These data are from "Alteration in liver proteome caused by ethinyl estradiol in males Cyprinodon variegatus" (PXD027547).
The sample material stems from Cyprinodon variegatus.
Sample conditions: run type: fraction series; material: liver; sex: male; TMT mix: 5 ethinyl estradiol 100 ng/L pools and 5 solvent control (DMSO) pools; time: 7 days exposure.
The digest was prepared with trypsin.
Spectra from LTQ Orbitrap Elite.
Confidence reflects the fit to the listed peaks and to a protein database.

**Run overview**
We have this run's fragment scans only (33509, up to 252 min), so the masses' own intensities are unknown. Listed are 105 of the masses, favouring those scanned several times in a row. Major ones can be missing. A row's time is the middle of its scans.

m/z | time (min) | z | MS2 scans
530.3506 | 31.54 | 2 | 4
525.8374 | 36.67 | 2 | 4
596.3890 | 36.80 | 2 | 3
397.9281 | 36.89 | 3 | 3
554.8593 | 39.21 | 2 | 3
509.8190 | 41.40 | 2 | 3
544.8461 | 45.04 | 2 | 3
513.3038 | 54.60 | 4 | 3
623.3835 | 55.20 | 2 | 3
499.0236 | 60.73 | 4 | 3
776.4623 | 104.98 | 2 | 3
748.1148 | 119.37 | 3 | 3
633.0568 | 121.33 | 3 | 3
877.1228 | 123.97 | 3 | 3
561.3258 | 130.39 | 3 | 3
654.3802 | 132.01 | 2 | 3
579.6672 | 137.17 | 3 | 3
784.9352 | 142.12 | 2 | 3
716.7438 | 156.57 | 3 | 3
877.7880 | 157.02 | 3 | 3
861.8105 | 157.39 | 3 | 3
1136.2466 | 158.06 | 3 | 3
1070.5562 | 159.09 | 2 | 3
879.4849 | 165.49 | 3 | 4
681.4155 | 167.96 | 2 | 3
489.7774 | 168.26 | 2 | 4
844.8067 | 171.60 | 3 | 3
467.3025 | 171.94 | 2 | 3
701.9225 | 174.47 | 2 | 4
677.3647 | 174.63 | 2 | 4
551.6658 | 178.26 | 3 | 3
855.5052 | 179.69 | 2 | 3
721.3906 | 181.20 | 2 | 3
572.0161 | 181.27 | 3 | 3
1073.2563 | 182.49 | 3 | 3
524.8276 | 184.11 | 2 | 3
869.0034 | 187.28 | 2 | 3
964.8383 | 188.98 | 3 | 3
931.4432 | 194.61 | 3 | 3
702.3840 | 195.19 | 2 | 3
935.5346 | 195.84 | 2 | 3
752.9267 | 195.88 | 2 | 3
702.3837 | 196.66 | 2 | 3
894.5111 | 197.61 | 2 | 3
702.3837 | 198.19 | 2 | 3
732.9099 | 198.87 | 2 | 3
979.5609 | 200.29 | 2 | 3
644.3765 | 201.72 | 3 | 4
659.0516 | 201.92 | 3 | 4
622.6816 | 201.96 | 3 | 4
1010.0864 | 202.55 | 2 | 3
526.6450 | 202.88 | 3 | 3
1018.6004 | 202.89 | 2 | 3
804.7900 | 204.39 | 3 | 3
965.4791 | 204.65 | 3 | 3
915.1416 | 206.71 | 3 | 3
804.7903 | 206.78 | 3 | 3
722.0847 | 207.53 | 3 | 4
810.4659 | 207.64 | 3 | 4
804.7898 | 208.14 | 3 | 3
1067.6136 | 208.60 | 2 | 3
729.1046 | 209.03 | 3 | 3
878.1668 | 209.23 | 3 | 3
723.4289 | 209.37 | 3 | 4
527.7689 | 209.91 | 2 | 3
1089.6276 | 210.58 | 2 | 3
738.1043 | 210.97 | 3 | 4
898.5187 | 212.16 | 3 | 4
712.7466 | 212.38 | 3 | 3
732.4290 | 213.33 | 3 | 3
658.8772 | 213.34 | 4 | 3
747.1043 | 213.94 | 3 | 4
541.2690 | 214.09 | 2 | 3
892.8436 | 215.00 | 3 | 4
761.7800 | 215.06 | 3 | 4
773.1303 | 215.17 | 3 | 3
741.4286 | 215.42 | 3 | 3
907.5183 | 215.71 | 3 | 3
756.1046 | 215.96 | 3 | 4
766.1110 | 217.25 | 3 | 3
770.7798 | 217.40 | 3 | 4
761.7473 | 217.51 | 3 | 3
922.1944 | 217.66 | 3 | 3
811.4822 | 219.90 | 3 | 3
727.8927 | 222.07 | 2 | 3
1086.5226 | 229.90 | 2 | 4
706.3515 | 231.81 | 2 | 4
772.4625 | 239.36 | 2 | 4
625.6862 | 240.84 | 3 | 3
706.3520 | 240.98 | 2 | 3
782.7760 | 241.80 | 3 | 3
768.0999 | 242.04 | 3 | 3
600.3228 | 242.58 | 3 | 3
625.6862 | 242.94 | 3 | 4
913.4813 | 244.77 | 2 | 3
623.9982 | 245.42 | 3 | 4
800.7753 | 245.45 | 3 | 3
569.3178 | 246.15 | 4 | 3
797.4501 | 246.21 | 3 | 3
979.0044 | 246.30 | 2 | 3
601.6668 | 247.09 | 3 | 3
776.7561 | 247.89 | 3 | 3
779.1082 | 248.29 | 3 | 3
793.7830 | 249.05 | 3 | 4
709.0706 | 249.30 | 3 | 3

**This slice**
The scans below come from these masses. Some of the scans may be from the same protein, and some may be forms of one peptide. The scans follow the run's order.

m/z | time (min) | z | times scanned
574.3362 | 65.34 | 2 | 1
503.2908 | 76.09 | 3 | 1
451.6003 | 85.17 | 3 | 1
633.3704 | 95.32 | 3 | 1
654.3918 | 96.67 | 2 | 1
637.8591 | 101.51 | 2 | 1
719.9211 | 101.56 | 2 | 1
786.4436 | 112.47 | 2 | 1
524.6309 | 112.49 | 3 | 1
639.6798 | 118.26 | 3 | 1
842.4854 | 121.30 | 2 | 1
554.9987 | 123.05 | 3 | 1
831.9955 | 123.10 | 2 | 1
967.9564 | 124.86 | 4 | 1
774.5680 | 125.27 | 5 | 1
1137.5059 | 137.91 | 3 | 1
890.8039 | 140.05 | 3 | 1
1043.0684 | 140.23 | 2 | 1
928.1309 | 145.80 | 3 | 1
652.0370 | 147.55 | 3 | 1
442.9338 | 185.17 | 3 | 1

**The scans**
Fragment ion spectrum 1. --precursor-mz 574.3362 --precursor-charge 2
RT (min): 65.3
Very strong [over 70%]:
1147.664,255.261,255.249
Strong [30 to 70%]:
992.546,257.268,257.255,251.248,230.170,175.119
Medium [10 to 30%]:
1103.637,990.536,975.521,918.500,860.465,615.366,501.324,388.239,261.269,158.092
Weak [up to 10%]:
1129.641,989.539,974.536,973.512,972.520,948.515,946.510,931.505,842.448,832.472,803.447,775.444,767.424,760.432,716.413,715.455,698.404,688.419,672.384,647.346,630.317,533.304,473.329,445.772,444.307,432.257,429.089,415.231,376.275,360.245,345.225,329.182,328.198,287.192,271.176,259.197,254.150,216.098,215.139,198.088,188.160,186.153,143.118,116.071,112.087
Putative IDs:
#1 (+229.16)-GTLNTSGLR (confidence 0.99)
From: 2-oxoadipate dehydrogenase complex component E1 (A0A3Q2CPD6)
Peaks accounted for: Imm-R-NH3 (112.087); y1-NH3 (158.092); y1 (175.119); whole tag (230.170); a1 (259.197); y2-NH3 (271.176); b1 (287.192); y3-NH3 (328.198); int(TLN) (329.182); y3 (345.225); a2 (360.245); b2 (388.239); y4-NH3 (415.231); y4 (432.257); a3 (473.329); b3 (501.324); y5 (533.304); b4 (615.366); y6-NH3 (630.317); y6 (647.346); a5 (688.419); b5-H2O (698.404); b5 (716.413); y7 (760.432); b6 (803.447); a7 (832.472); b7 (860.465); parent (1147.664)

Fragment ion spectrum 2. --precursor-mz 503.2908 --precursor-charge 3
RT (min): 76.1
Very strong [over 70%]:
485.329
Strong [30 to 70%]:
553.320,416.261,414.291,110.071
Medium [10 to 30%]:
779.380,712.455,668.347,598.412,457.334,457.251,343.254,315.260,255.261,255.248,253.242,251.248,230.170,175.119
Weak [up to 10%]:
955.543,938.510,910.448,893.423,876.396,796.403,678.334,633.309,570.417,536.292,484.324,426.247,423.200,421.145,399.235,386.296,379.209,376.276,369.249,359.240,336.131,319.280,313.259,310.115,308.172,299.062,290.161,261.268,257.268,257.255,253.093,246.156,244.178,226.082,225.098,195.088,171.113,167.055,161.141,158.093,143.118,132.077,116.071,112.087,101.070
Putative IDs:
#1 (+229.16)-IAALNQDHGLAR (confidence 0.99)
From: 2-oxoadipate dehydrogenase complex component E1 (A0A3Q2CPD6)
Peaks accounted for: Imm-Q (101.070); Imm-H (110.071); Imm-R-NH3 (112.087); int(GL-CO) (143.118); y1-NH3 (158.093); int(GL) (171.113); y1 (175.119); int(HG) (195.088); int(DH-CO) (225.098); whole tag (230.170); y2 (246.156); int(DH) (253.093); int(HGL) (308.172); int(DHG) (310.115); a1 (315.260); b1 (343.254); y3 (359.240); int(HGLA) (379.209); a2 (386.296); y4-NH3 (399.235); b2 (414.291); y4 (416.261); int(DHGL) (423.200); a3 (457.334); b3 (485.329); y5-NH3 (536.292); y5 (553.320); a4 (570.417); b4 (598.412); y6 (668.347); b5 (712.455); y7-NH3 (779.380); y7 (796.403); y8-NH3 (893.423); y8 (910.448); b7-NH3 (938.510); b7 (955.543)

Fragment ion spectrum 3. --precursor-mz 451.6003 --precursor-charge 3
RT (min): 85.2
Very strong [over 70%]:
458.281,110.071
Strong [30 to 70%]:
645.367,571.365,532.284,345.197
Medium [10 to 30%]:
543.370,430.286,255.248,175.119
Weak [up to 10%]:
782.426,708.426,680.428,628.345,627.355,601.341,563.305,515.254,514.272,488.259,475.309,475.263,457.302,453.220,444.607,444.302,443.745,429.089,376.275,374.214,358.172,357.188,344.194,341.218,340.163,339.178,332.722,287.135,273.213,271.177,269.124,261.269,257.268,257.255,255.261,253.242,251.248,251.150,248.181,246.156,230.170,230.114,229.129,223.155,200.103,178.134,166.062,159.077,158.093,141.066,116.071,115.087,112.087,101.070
Putative IDs:
#1 (+229.16)-DLLHIGTQAR (confidence 0.99)
From: 5-oxoprolinase, ATP-hydrolysing (A0A3Q2DXQ3)
Peaks accounted for: Imm-Q (101.070); Imm-H (110.071); Imm-R-NH3 (112.087); int(GT-H2O) (141.066); y1-NH3 (158.093); int(GT) (159.077); y1 (175.119); int(QA) (200.103); int(LH-CO) (223.155); y2-NH3 (229.129); int(TQ) (230.114); whole tag (230.170); y2 (246.156); int(LH) (251.150); int(GTQ-H2O) (269.124); int(GTQ) (287.135); b1 (345.197); y3-NH3 (357.188); int(GTQA) (358.172); y3 (374.214); a2 (430.286); b2 (458.281); y4 (475.263); y5-H2O (514.272); y5-NH3 (515.254); y5 (532.284); a3 (543.370); b3 (571.365); y6-H2O (627.355); y6-NH3 (628.345); y6 (645.367); a4 (680.428); b4 (708.426); y7 (782.426)

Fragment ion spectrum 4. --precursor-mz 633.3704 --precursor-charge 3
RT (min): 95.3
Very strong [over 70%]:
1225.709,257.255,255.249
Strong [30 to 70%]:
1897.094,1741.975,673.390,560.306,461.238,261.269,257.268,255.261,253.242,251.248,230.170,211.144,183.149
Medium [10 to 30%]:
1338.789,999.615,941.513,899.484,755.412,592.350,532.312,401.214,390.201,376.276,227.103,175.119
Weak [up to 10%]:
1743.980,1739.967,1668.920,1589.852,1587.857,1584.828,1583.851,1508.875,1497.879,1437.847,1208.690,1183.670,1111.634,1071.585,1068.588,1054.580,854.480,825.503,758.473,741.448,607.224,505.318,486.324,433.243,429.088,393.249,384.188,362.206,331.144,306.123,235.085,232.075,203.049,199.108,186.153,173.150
Putative IDs:
#1 (+229.16)-C(+57.02)AVLPEIQK(+229.16)PER (confidence 0.99)
From: Protein transport protein SEC61 subunit alpha (A0A3Q2C6I0)
Peaks accounted for: y1 (175.119); whole tag (230.170); a1 (362.206); y3-NH3 (384.188); b1 (390.201); y3 (401.214); a2 (433.243); b2 (461.238); a3 (532.312); b3 (560.306); b4 (673.390); y4-NH3 (741.448); y4 (758.473); int(PEIQK(+229.16)) (825.503); b6 (899.484); y6 (999.615); y7-NH3 (1111.634); y8-NH3 (1208.690); y8 (1225.709); y9 (1338.789); b9 (1497.879)

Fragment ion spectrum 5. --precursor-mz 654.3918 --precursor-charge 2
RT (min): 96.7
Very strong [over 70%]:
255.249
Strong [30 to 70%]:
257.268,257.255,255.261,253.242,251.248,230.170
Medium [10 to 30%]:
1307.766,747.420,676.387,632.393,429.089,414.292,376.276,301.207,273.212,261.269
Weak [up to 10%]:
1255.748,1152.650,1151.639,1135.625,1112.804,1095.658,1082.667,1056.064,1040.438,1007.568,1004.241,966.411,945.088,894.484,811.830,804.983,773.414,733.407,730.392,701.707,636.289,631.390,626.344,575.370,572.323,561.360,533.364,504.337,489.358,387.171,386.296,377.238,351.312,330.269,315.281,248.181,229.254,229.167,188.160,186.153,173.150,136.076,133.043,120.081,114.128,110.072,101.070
Putative IDs:
#1 (+229.16)-ALFN(+0.98)GAQK(+229.16) (confidence 0.99)
From: Protein transport protein SEC61 subunit alpha (A0A3Q2C6I0)
Peaks accounted for: Imm-Q (101.070); Imm-F (120.081); whole tag (230.170); a1 (273.212); b1 (301.207); y1 (376.276); a2 (386.296); b2 (414.292); y2 (504.337); a3 (533.364); b3 (561.360); y3 (575.370); y4 (632.393); b4 (676.387); y5-NH3 (730.392); b5 (733.407); y5 (747.420); y6 (894.484); y7 (1007.568); parent (1307.766)

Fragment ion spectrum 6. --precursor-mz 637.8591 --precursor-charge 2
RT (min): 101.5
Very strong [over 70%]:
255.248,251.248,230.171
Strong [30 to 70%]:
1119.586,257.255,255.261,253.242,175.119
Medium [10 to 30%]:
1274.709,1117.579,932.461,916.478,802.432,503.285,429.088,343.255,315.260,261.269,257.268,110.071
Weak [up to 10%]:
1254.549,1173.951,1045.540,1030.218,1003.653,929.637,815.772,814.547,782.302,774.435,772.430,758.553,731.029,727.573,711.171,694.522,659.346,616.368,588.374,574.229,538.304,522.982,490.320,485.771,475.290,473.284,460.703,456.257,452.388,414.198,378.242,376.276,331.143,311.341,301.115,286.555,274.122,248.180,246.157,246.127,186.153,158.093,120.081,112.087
Putative IDs:
#1 (+229.16)-LC(+57.02)LGENLAR (confidence 0.99)
From: Cytochrome P450 2J6-like (A0A3Q2FF88)
Peaks accounted for: Imm-R-NH3 (112.087); y1-NH3 (158.093); y1 (175.119); whole tag (230.171); y2 (246.157); a1 (315.260); b1 (343.255); y4-NH3 (456.257); y4 (473.284); a2 (475.290); b2 (503.285); a3 (588.374); b3 (616.368); y6 (659.346); y7 (772.430); a5 (774.435); b5 (802.432); b6 (916.478); y8 (932.461); parent (1274.709)

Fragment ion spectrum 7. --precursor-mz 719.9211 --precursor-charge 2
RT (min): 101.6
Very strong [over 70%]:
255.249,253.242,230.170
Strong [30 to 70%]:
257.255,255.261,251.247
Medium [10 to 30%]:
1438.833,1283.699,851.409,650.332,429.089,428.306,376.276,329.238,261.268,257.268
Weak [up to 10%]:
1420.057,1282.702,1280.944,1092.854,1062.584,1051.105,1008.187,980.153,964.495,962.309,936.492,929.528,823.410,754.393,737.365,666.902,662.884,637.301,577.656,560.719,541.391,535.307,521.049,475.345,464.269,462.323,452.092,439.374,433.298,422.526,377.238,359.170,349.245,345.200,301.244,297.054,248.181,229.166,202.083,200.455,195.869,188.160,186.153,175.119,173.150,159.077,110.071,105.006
Putative IDs:
#1 (+229.16)-FSADSNLVK(+229.16) (confidence 0.90)
From: Adhesion G protein-coupled receptor E5 (A0A3Q2DKH2)
Peaks accounted for: whole tag (230.170); a1 (349.245); y1 (376.276); b1 (377.238); b2 (464.269); y2 (475.345); b3 (535.307); b4 (650.332); b5 (737.365); a6 (823.410); b6 (851.409); a7 (936.492); b7 (964.495); parent (1438.833)

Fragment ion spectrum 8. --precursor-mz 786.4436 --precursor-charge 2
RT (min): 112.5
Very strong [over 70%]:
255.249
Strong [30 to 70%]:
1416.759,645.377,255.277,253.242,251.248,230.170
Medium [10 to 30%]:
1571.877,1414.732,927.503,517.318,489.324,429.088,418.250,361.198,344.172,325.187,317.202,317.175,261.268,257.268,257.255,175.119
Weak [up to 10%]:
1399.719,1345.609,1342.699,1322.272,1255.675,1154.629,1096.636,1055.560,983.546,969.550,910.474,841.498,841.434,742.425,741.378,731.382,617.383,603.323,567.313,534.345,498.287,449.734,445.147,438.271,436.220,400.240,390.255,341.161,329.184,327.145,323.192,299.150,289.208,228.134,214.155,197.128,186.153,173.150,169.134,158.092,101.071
Putative IDs:
#1 (+229.16)-STVQPVQLEWR (confidence 0.99)
From: Basement membrane-specific heparan sulfate proteoglycan core protein-like (A0A3Q2DKG6)
Peaks accounted for: Imm-Q (101.071); y1-NH3 (158.092); y1 (175.119); whole tag (230.170); a1 (289.208); b1 (317.202); int(VQP) (325.187); int(TVQ) (329.184); y2-NH3 (344.172); y2 (361.198); a2 (390.255); b2-H2O (400.240); b2 (418.250); int(PVQL) (438.271); a3 (489.324); b3 (517.318); int(PVQLE) (567.313); y4 (603.323); a4 (617.383); b4 (645.377); y5 (731.382); b5 (742.425); b6 (841.498); y7-NH3 (910.474); y7 (927.503); b7 (969.550); y8 (1055.560); y9 (1154.629); y10 (1255.675); parent (1571.877)

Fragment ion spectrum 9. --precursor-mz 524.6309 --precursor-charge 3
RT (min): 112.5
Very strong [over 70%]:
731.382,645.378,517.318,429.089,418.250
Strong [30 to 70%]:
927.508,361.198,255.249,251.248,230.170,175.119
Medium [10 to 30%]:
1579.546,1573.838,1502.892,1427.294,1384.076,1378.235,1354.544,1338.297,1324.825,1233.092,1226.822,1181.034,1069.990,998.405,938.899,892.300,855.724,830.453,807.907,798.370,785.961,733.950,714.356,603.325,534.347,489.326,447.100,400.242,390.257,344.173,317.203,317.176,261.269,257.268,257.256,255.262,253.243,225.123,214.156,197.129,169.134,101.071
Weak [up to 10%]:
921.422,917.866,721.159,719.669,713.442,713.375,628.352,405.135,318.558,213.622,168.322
The same neutral mass as scan 8, at another charge and at about the same time. The peaks in common include scan 8's b2, b3, b4, y1, y2, y4, y5 and y7.
Putative IDs:
#1 (+229.16)-STVQPVQLEWR (confidence 0.99)
From: Basement membrane-specific heparan sulfate proteoglycan core protein-like (A0A3Q2DKG6)
Peaks accounted for: Imm-Q (101.071); int(PV-CO) (169.134); y1 (175.119); int(PV) (197.129); whole tag (230.170); b1 (317.203); y2-NH3 (344.173); y2 (361.198); a2 (390.257); b2-H2O (400.242); b2 (418.250); a3 (489.326); b3 (517.318); y4 (603.325); b4 (645.378); y5-H2O (713.375); y5-NH3 (714.356); y5 (731.382); y6 (830.453); y7 (927.508)

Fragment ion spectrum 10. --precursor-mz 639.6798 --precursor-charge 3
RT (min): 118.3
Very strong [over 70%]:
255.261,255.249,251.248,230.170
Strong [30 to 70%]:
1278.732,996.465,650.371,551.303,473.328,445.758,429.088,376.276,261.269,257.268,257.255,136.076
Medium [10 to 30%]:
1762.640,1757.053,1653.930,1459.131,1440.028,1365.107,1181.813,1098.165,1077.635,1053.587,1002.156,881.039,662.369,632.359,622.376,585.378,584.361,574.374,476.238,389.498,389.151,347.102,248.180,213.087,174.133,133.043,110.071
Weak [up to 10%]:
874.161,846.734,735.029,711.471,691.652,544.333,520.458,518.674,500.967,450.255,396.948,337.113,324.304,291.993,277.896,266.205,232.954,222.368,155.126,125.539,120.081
Putative IDs:
#1 (+229.16)-GYTVC(+57.02)ADAYLTPK(+229.16) (confidence 0.99)
From: 5-oxoprolinase, ATP-hydrolysing (A0A3Q2DXQ3)
Peaks accounted for: Imm-C(cam) (133.043); Imm-Y (136.076); whole tag (230.170); int(C(+57.02)AD) (347.102); y1 (376.276); b2 (450.255); y2 (473.328); b3 (551.303); y3 (574.374); a4 (622.376); b4-H2O (632.359); b4 (650.371); b7 (996.465)

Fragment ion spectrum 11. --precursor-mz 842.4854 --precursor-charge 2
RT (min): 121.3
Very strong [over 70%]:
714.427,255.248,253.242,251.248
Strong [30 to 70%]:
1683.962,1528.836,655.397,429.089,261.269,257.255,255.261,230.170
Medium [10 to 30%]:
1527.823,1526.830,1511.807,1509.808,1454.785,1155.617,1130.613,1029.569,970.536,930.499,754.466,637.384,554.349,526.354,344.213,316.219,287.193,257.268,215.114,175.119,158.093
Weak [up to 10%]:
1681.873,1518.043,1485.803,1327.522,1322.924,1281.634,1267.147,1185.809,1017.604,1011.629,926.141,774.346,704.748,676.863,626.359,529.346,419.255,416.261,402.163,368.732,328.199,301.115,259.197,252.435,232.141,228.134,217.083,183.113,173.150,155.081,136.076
Putative IDs:
#1 (+229.16)-GGPLTVTDANLALGR (confidence 0.99)
From: 5-oxoprolinase, ATP-hydrolysing (A0A3Q2DXQ3)
Peaks accounted for: y1-NH3 (158.093); y1 (175.119); y2-NH3 (215.114); whole tag (230.170); y2 (232.141); a1 (259.197); b1 (287.193); int(DAN) (301.115); a2 (316.219); y3-NH3 (328.199); b2 (344.213); int(TDAN) (402.163); y4 (416.261); a4 (526.354); y5 (529.346); b4 (554.349); y6-NH3 (626.359); b5-H2O (637.384); b5 (655.397); y7 (714.427); b6 (754.466); y9 (930.499); b8 (970.536); y10 (1029.569); y11 (1130.613); b10 (1155.617); parent (1683.962)

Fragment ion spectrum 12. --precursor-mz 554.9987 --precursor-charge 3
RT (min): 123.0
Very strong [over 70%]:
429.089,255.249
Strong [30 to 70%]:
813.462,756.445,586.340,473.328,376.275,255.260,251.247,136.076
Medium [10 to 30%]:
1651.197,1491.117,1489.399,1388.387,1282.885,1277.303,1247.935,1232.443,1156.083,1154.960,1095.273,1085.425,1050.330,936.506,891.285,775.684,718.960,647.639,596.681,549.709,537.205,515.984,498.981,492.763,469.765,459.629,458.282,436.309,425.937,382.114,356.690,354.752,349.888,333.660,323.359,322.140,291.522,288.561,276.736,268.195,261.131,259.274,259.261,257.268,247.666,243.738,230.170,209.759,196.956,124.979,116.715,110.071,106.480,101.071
Putative IDs:
#1 (+229.16)-EVQLGGYTIPK(+229.16) (confidence 0.98)
From: Cytochrome P450 2J6-like (A0A3Q2FF88)
Peaks accounted for: Imm-Q (101.071); Imm-Y (136.076); whole tag (230.170); int(GYT) (322.140); y1 (376.275); b2 (458.282); y2 (473.328); b3 (586.340); b5 (756.445); b6 (813.462)

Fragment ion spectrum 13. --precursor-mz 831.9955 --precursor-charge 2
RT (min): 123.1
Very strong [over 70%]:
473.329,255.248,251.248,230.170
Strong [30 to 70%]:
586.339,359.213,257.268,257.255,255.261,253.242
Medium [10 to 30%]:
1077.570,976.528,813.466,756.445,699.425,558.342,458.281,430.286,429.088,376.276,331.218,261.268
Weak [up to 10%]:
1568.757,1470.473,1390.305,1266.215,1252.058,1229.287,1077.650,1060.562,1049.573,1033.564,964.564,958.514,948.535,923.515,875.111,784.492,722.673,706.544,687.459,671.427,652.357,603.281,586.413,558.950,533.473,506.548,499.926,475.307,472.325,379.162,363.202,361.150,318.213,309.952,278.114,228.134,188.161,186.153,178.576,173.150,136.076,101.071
The same neutral mass as scan 12, in a different charge state and at about the same time. The peaks in common include that scan's b2, b3, b5, b6, y1 and y2.
Putative IDs:
#1 (+229.16)-EVQLGGYTIPK(+229.16) (confidence 0.99)
From: Cytochrome P450 2J6-like (A0A3Q2FF88)
Peaks accounted for: Imm-Q (101.071); Imm-Y (136.076); int(LGG) (228.134); whole tag (230.170); int(GGY) (278.114); a1 (331.218); b1 (359.213); y1 (376.276); int(GGYT) (379.162); a2 (430.286); b2 (458.281); y2 (473.329); a3 (558.342); b3 (586.339); y3 (586.413); a4 (671.427); y4 (687.459); b4 (699.425); b5 (756.445); b6 (813.466); a7 (948.535); b7-H2O (958.514); y7 (964.564); b7 (976.528); b8 (1077.570); y8 (1077.650)

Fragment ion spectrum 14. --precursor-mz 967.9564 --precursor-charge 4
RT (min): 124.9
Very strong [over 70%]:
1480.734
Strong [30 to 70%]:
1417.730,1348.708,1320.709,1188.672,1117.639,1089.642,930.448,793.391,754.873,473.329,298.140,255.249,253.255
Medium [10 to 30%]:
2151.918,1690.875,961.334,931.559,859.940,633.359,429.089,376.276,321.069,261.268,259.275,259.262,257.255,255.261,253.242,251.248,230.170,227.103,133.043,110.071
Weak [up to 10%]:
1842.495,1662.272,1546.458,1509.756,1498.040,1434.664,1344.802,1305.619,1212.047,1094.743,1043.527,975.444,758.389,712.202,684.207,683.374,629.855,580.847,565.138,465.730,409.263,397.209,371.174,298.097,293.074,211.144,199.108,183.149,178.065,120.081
Putative IDs:
#1 (+229.16)-TK(+229.16)EGGWAC(+57.02)C(+57.02)PLPEAVC(+57.02)C(+57.02)EDFIHC(+57.02)C(+57.02)PK(+229.16) (confidence 0.99)
From: Granulins domain-containing protein (A0A3Q2D378)
Peaks accounted for: Imm-H (110.071); Imm-F (120.081); Imm-C(cam) (133.043); whole tag (230.170); int(PEA) (298.140); int(C(+57.02)PL) (371.174); y1 (376.276); int(PEAV) (397.209); b3^2+ (409.263); y5^2+ (465.730); y2 (473.329); int(C(+57.02)C(+57.02)ED) (565.138); y3 (633.359); b9^2+ (754.873); y4 (793.391); b11^2+ (859.940); y5 (930.448); b5 (931.559); y6 (1043.527); a6 (1089.642); b6 (1117.639); b7 (1188.672); y8 (1305.619); a8 (1320.709); b8 (1348.708); y9 (1434.664)

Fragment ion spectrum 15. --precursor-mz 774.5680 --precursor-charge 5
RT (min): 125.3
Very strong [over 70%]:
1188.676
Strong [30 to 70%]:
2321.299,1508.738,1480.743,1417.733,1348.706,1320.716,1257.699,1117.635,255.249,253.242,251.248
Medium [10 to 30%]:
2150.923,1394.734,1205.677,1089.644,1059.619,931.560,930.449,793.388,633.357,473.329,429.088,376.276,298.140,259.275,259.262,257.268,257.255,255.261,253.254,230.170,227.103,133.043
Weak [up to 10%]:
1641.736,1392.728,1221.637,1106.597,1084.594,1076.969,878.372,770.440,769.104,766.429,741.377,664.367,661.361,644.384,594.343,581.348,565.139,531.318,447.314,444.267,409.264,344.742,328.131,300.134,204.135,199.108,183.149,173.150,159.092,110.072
The same neutral mass as scan 14, in a different charge state and at about the same time. Shared peaks include scan 14's b6, b7, b8, y1, y2, y3, y4 and y5.
Putative IDs:
#1 (+229.16)-TK(+229.16)EGGWAC(+57.02)C(+57.02)PLPEAVC(+57.02)C(+57.02)EDFIHC(+57.02)C(+57.02)PK(+229.16) (confidence 0.99)
From: Granulins domain-containing protein (A0A3Q2D378)
Peaks accounted for: Imm-H (110.072); Imm-C(cam) (133.043); Imm-W (159.092); whole tag (230.170); int(PEA) (298.140); b2^2+ (344.742); y1 (376.276); b3^2+ (409.264); y2 (473.329); int(C(+57.02)C(+57.02)ED) (565.139); y3 (633.357); y4 (793.388); y5 (930.449); b5 (931.560); a6 (1089.644); b6 (1117.635); b7 (1188.676); a8 (1320.716); b8 (1348.706); a9 (1480.743); b9 (1508.738); y15 (2150.923)

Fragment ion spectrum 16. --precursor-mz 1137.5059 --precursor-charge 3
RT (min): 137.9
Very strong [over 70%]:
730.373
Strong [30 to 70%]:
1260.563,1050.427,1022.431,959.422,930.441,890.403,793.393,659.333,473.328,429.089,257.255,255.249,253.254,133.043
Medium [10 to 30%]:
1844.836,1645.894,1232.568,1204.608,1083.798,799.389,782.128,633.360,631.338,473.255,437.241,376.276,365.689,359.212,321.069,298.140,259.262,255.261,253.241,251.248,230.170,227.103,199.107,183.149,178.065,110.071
Relative to scan 14, the neutral mass is about 458.30 Da lighter. Shared peaks include scan 14's y1, y2, y3, y4 and y5. Shifted by that mass: scan 14's b5 to 473.255 (b3 here), b6 to 659.333 (b4 here), b7 to 730.373 (b5 here), b8 to 890.403 (b6 here).
Putative IDs:
#1 (+229.16)-EGGWAC(+57.02)C(+57.02)PLPEAVC(+57.02)C(+57.02)EDFIHC(+57.02)C(+57.02)PK(+229.16) (confidence 0.99)
From: Granulins domain-containing protein (A0A3Q2D378)
Peaks accounted for: Imm-H (110.071); Imm-C(cam) (133.043); int(PE-CO) (199.107); int(PE) (227.103); whole tag (230.170); int(PEA) (298.140); int(C(+57.02)C(+57.02)) (321.069); b1 (359.212); y1 (376.276); int(PLPE) (437.241); b3 (473.255); y2 (473.328); a4 (631.338); y3 (633.360); b4 (659.333); b5 (730.373); y4 (793.393); b6 (890.403); y5 (930.441); b7 (1050.427); a9 (1232.568); b9 (1260.563)

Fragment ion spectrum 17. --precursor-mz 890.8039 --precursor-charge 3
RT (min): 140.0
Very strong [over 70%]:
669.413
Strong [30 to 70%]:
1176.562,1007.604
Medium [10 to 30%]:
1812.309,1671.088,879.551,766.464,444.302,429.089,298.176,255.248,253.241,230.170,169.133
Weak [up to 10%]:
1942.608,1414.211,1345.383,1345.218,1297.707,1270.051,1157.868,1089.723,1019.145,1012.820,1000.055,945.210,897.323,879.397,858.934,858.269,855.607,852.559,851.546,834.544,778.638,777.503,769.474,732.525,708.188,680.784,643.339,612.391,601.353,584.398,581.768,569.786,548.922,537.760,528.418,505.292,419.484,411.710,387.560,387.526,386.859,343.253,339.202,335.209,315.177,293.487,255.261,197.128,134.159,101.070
Putative IDs:
#1 (+229.16)-LTPAGPLQITTGDPVTVEC(+57.02)SATGR (confidence 0.90)
From: Basement membrane-specific heparan sulfate proteoglycan core protein-like (A0A3Q2DKG6)
Peaks accounted for: Imm-Q (101.070); whole tag (230.170); int(PVT) (298.176); y3-H2O (315.177); int(PLQ) (339.202); b1 (343.253); b2 (444.302); a4 (584.398); b4 (612.391); b5 (669.413); b6 (766.464); y8 (879.397); b7 (879.551); b8 (1007.604); y11 (1176.562)

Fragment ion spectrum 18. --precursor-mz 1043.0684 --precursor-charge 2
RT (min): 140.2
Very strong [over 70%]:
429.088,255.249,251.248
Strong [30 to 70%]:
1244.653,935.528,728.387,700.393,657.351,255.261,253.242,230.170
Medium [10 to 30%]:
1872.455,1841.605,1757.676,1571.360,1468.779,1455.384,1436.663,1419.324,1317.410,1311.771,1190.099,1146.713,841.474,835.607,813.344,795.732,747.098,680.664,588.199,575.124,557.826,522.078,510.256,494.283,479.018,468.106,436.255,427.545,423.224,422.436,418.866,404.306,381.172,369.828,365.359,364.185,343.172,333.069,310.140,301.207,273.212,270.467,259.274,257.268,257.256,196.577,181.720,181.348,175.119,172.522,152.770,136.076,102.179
Putative IDs:
#1 (+229.16)-AANNGALPPDLSYIVNAR (confidence 0.90)
From: Cytochrome c1, heme protein, mitochondrial (A0A3Q2GAD7)
Peaks accounted for: Imm-Y (136.076); y1 (175.119); whole tag (230.170); a1 (273.212); b1 (301.207); int(PPD) (310.140); y3-NH3 (343.172); int(LSY) (364.185); int(LPPD) (423.224); int(PPDLS) (510.256); b5 (657.351); a6 (700.393); b6 (728.387); b7 (841.474); y8 (935.528); y11 (1244.653); y14-NH3 (1468.779)

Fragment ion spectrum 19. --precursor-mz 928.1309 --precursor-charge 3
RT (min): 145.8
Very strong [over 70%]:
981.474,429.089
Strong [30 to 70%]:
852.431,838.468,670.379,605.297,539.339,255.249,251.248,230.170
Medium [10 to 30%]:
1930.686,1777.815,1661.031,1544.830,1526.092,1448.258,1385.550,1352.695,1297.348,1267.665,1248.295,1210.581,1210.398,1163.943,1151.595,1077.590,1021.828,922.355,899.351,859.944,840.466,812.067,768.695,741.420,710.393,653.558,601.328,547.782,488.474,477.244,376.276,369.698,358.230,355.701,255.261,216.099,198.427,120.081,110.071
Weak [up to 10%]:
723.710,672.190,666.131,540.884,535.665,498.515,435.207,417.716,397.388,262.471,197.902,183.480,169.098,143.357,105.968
Putative IDs:
#1 (+229.16)-QWGHNELDEPFFTNPAMYK(+229.16) (confidence 0.99)
From: 2-oxoadipate dehydrogenase complex component E1 (A0A3Q2CPD6)
Peaks accounted for: Imm-H (110.071); Imm-F (120.081); whole tag (230.170); b1 (358.230); b4^2+ (369.698); y1 (376.276); b5-H2O^2+ (417.716); y2 (539.339); b7^2+ (547.782); b3 (601.328); b8^2+ (605.297); y3 (670.379); y4 (741.420); y5 (838.468); b5 (852.431); b6 (981.474)

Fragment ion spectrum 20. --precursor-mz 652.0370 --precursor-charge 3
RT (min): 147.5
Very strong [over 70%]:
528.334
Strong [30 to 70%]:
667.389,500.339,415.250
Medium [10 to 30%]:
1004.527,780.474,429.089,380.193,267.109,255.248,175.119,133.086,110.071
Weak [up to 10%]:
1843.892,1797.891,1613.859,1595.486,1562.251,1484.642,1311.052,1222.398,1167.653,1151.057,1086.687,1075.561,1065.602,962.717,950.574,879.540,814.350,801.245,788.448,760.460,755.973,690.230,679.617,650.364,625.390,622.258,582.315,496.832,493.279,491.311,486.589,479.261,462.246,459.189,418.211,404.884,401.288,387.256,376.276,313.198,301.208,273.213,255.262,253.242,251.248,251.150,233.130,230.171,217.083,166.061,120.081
Putative IDs:
#1 (+229.16)-ANLPYTDAVIHEILR (confidence 0.99)
From: Cytochrome P450 2J6-like (A0A3Q2FF88)
Peaks accounted for: Imm-H (110.071); y1 (175.119); int(TD) (217.083); whole tag (230.171); int(IH) (251.150); int(HE) (267.109); a1 (273.213); b1 (301.208); int(IHE) (380.193); a2 (387.256); y3 (401.288); b2 (415.250); int(VIHE) (479.261); int(IHEI) (493.279); a3 (500.339); b3 (528.334); b4 (625.390); y5-NH3 (650.364); y5 (667.389); a5 (760.460); y6 (780.474); b5 (788.448); y7 (879.540); y8 (950.574); b7 (1004.527); y9 (1065.602); b8 (1075.561)

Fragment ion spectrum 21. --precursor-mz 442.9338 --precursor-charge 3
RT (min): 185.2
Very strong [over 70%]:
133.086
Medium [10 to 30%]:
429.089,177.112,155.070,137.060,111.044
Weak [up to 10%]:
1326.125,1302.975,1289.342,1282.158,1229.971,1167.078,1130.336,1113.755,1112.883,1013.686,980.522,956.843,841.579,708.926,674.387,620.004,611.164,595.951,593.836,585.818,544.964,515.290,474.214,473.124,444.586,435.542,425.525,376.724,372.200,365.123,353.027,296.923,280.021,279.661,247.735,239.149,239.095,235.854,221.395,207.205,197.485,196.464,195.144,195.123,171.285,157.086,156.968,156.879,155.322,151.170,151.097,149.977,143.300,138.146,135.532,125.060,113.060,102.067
Putative IDs: unknown

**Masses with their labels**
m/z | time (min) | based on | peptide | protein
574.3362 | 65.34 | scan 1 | (+229.16)-GTLNTSGLR | 2-oxoadipate dehydrogenase complex component E1 (A0A3Q2CPD6)
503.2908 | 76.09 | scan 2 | (+229.16)-IAALNQDHGLAR | 2-oxoadipate dehydrogenase complex component E1 (A0A3Q2CPD6)
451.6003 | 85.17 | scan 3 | (+229.16)-DLLHIGTQAR | 5-oxoprolinase, ATP-hydrolysing (A0A3Q2DXQ3)
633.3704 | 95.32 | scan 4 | (+229.16)-C(+57.02)AVLPEIQK(+229.16)PER | Protein transport protein SEC61 subunit alpha (A0A3Q2C6I0)
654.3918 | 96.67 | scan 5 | (+229.16)-ALFN(+0.98)GAQK(+229.16) | Protein transport protein SEC61 subunit alpha (A0A3Q2C6I0)
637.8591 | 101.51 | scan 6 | (+229.16)-LC(+57.02)LGENLAR | Cytochrome P450 2J6-like (A0A3Q2FF88)
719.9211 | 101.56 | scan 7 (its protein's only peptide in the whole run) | (+229.16)-FSADSNLVK(+229.16) | Adhesion G protein-coupled receptor E5 (A0A3Q2DKH2) (rests on one peptide)
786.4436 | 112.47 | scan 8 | (+229.16)-STVQPVQLEWR | Basement membrane-specific heparan sulfate proteoglycan core protein-like (A0A3Q2DKG6)
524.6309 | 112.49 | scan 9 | (+229.16)-STVQPVQLEWR | Basement membrane-specific heparan sulfate proteoglycan core protein-like (A0A3Q2DKG6)
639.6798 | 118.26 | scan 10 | (+229.16)-GYTVC(+57.02)ADAYLTPK(+229.16) | 5-oxoprolinase, ATP-hydrolysing (A0A3Q2DXQ3)
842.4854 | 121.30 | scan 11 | (+229.16)-GGPLTVTDANLALGR | 5-oxoprolinase, ATP-hydrolysing (A0A3Q2DXQ3)
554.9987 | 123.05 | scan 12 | (+229.16)-EVQLGGYTIPK(+229.16) | Cytochrome P450 2J6-like (A0A3Q2FF88)
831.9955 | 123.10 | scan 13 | (+229.16)-EVQLGGYTIPK(+229.16) | Cytochrome P450 2J6-like (A0A3Q2FF88)
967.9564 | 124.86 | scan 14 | (+229.16)-TK(+229.16)EGGWAC(+57.02)C(+57.02)PLPEAVC(+57.02)C(+57.02)EDFIHC(+57.02)C(+57.02)PK(+229.16) | Granulins domain-containing protein (A0A3Q2D378)
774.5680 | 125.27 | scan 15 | (+229.16)-TK(+229.16)EGGWAC(+57.02)C(+57.02)PLPEAVC(+57.02)C(+57.02)EDFIHC(+57.02)C(+57.02)PK(+229.16) | Granulins domain-containing protein (A0A3Q2D378)
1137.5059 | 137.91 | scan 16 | (+229.16)-EGGWAC(+57.02)C(+57.02)PLPEAVC(+57.02)C(+57.02)EDFIHC(+57.02)C(+57.02)PK(+229.16) | Granulins domain-containing protein (A0A3Q2D378)
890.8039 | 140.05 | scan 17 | (+229.16)-LTPAGPLQITTGDPVTVEC(+57.02)SATGR | Basement membrane-specific heparan sulfate proteoglycan core protein-like (A0A3Q2DKG6)
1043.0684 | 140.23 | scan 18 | (+229.16)-AANNGALPPDLSYIVNAR | Cytochrome c1, heme protein, mitochondrial (A0A3Q2GAD7)
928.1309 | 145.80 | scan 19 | (+229.16)-QWGHNELDEPFFTNPAMYK(+229.16) | 2-oxoadipate dehydrogenase complex component E1 (A0A3Q2CPD6)
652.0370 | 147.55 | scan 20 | (+229.16)-ANLPYTDAVIHEILR | Cytochrome P450 2J6-like (A0A3Q2FF88)
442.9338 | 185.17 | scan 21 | not assigned | -

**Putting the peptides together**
- Scans 1, 2 and 19: 3 peptides of 2-oxoadipate dehydrogenase complex component E1 (A0A3Q2CPD6). These scans cover residues 52-63, 103-111 and 437-455 of its 923 residues.
- Scans 3, 10 and 11: 3 peptides of 5-oxoprolinase, ATP-hydrolysing (A0A3Q2DXQ3). These scans cover residues 106-115, 237-249 and 391-405 of its 1311 residues.
- Scans 4 and 5: 2 peptides of Protein transport protein SEC61 subunit alpha (A0A3Q2C6I0). These scans cover residues 13-24 and 110-117 of its 476 residues.
- Scans 6, 12, 13 and 20: 3 peptides of Cytochrome P450 2J6-like (A0A3Q2FF88). These scans cover residues 356-370, 386-396 and 447-455 of its 501 residues.
- Scans 8, 9 and 17: 2 peptides of Basement membrane-specific heparan sulfate proteoglycan core protein-like (A0A3Q2DKG6). These scans cover residues 47-57 and 117-140 of its 380 residues.
- Scans 14, 15 and 16: 2 peptides of Granulins domain-containing protein (A0A3Q2D378). These scans cover residues 21-46 of its 77 residues.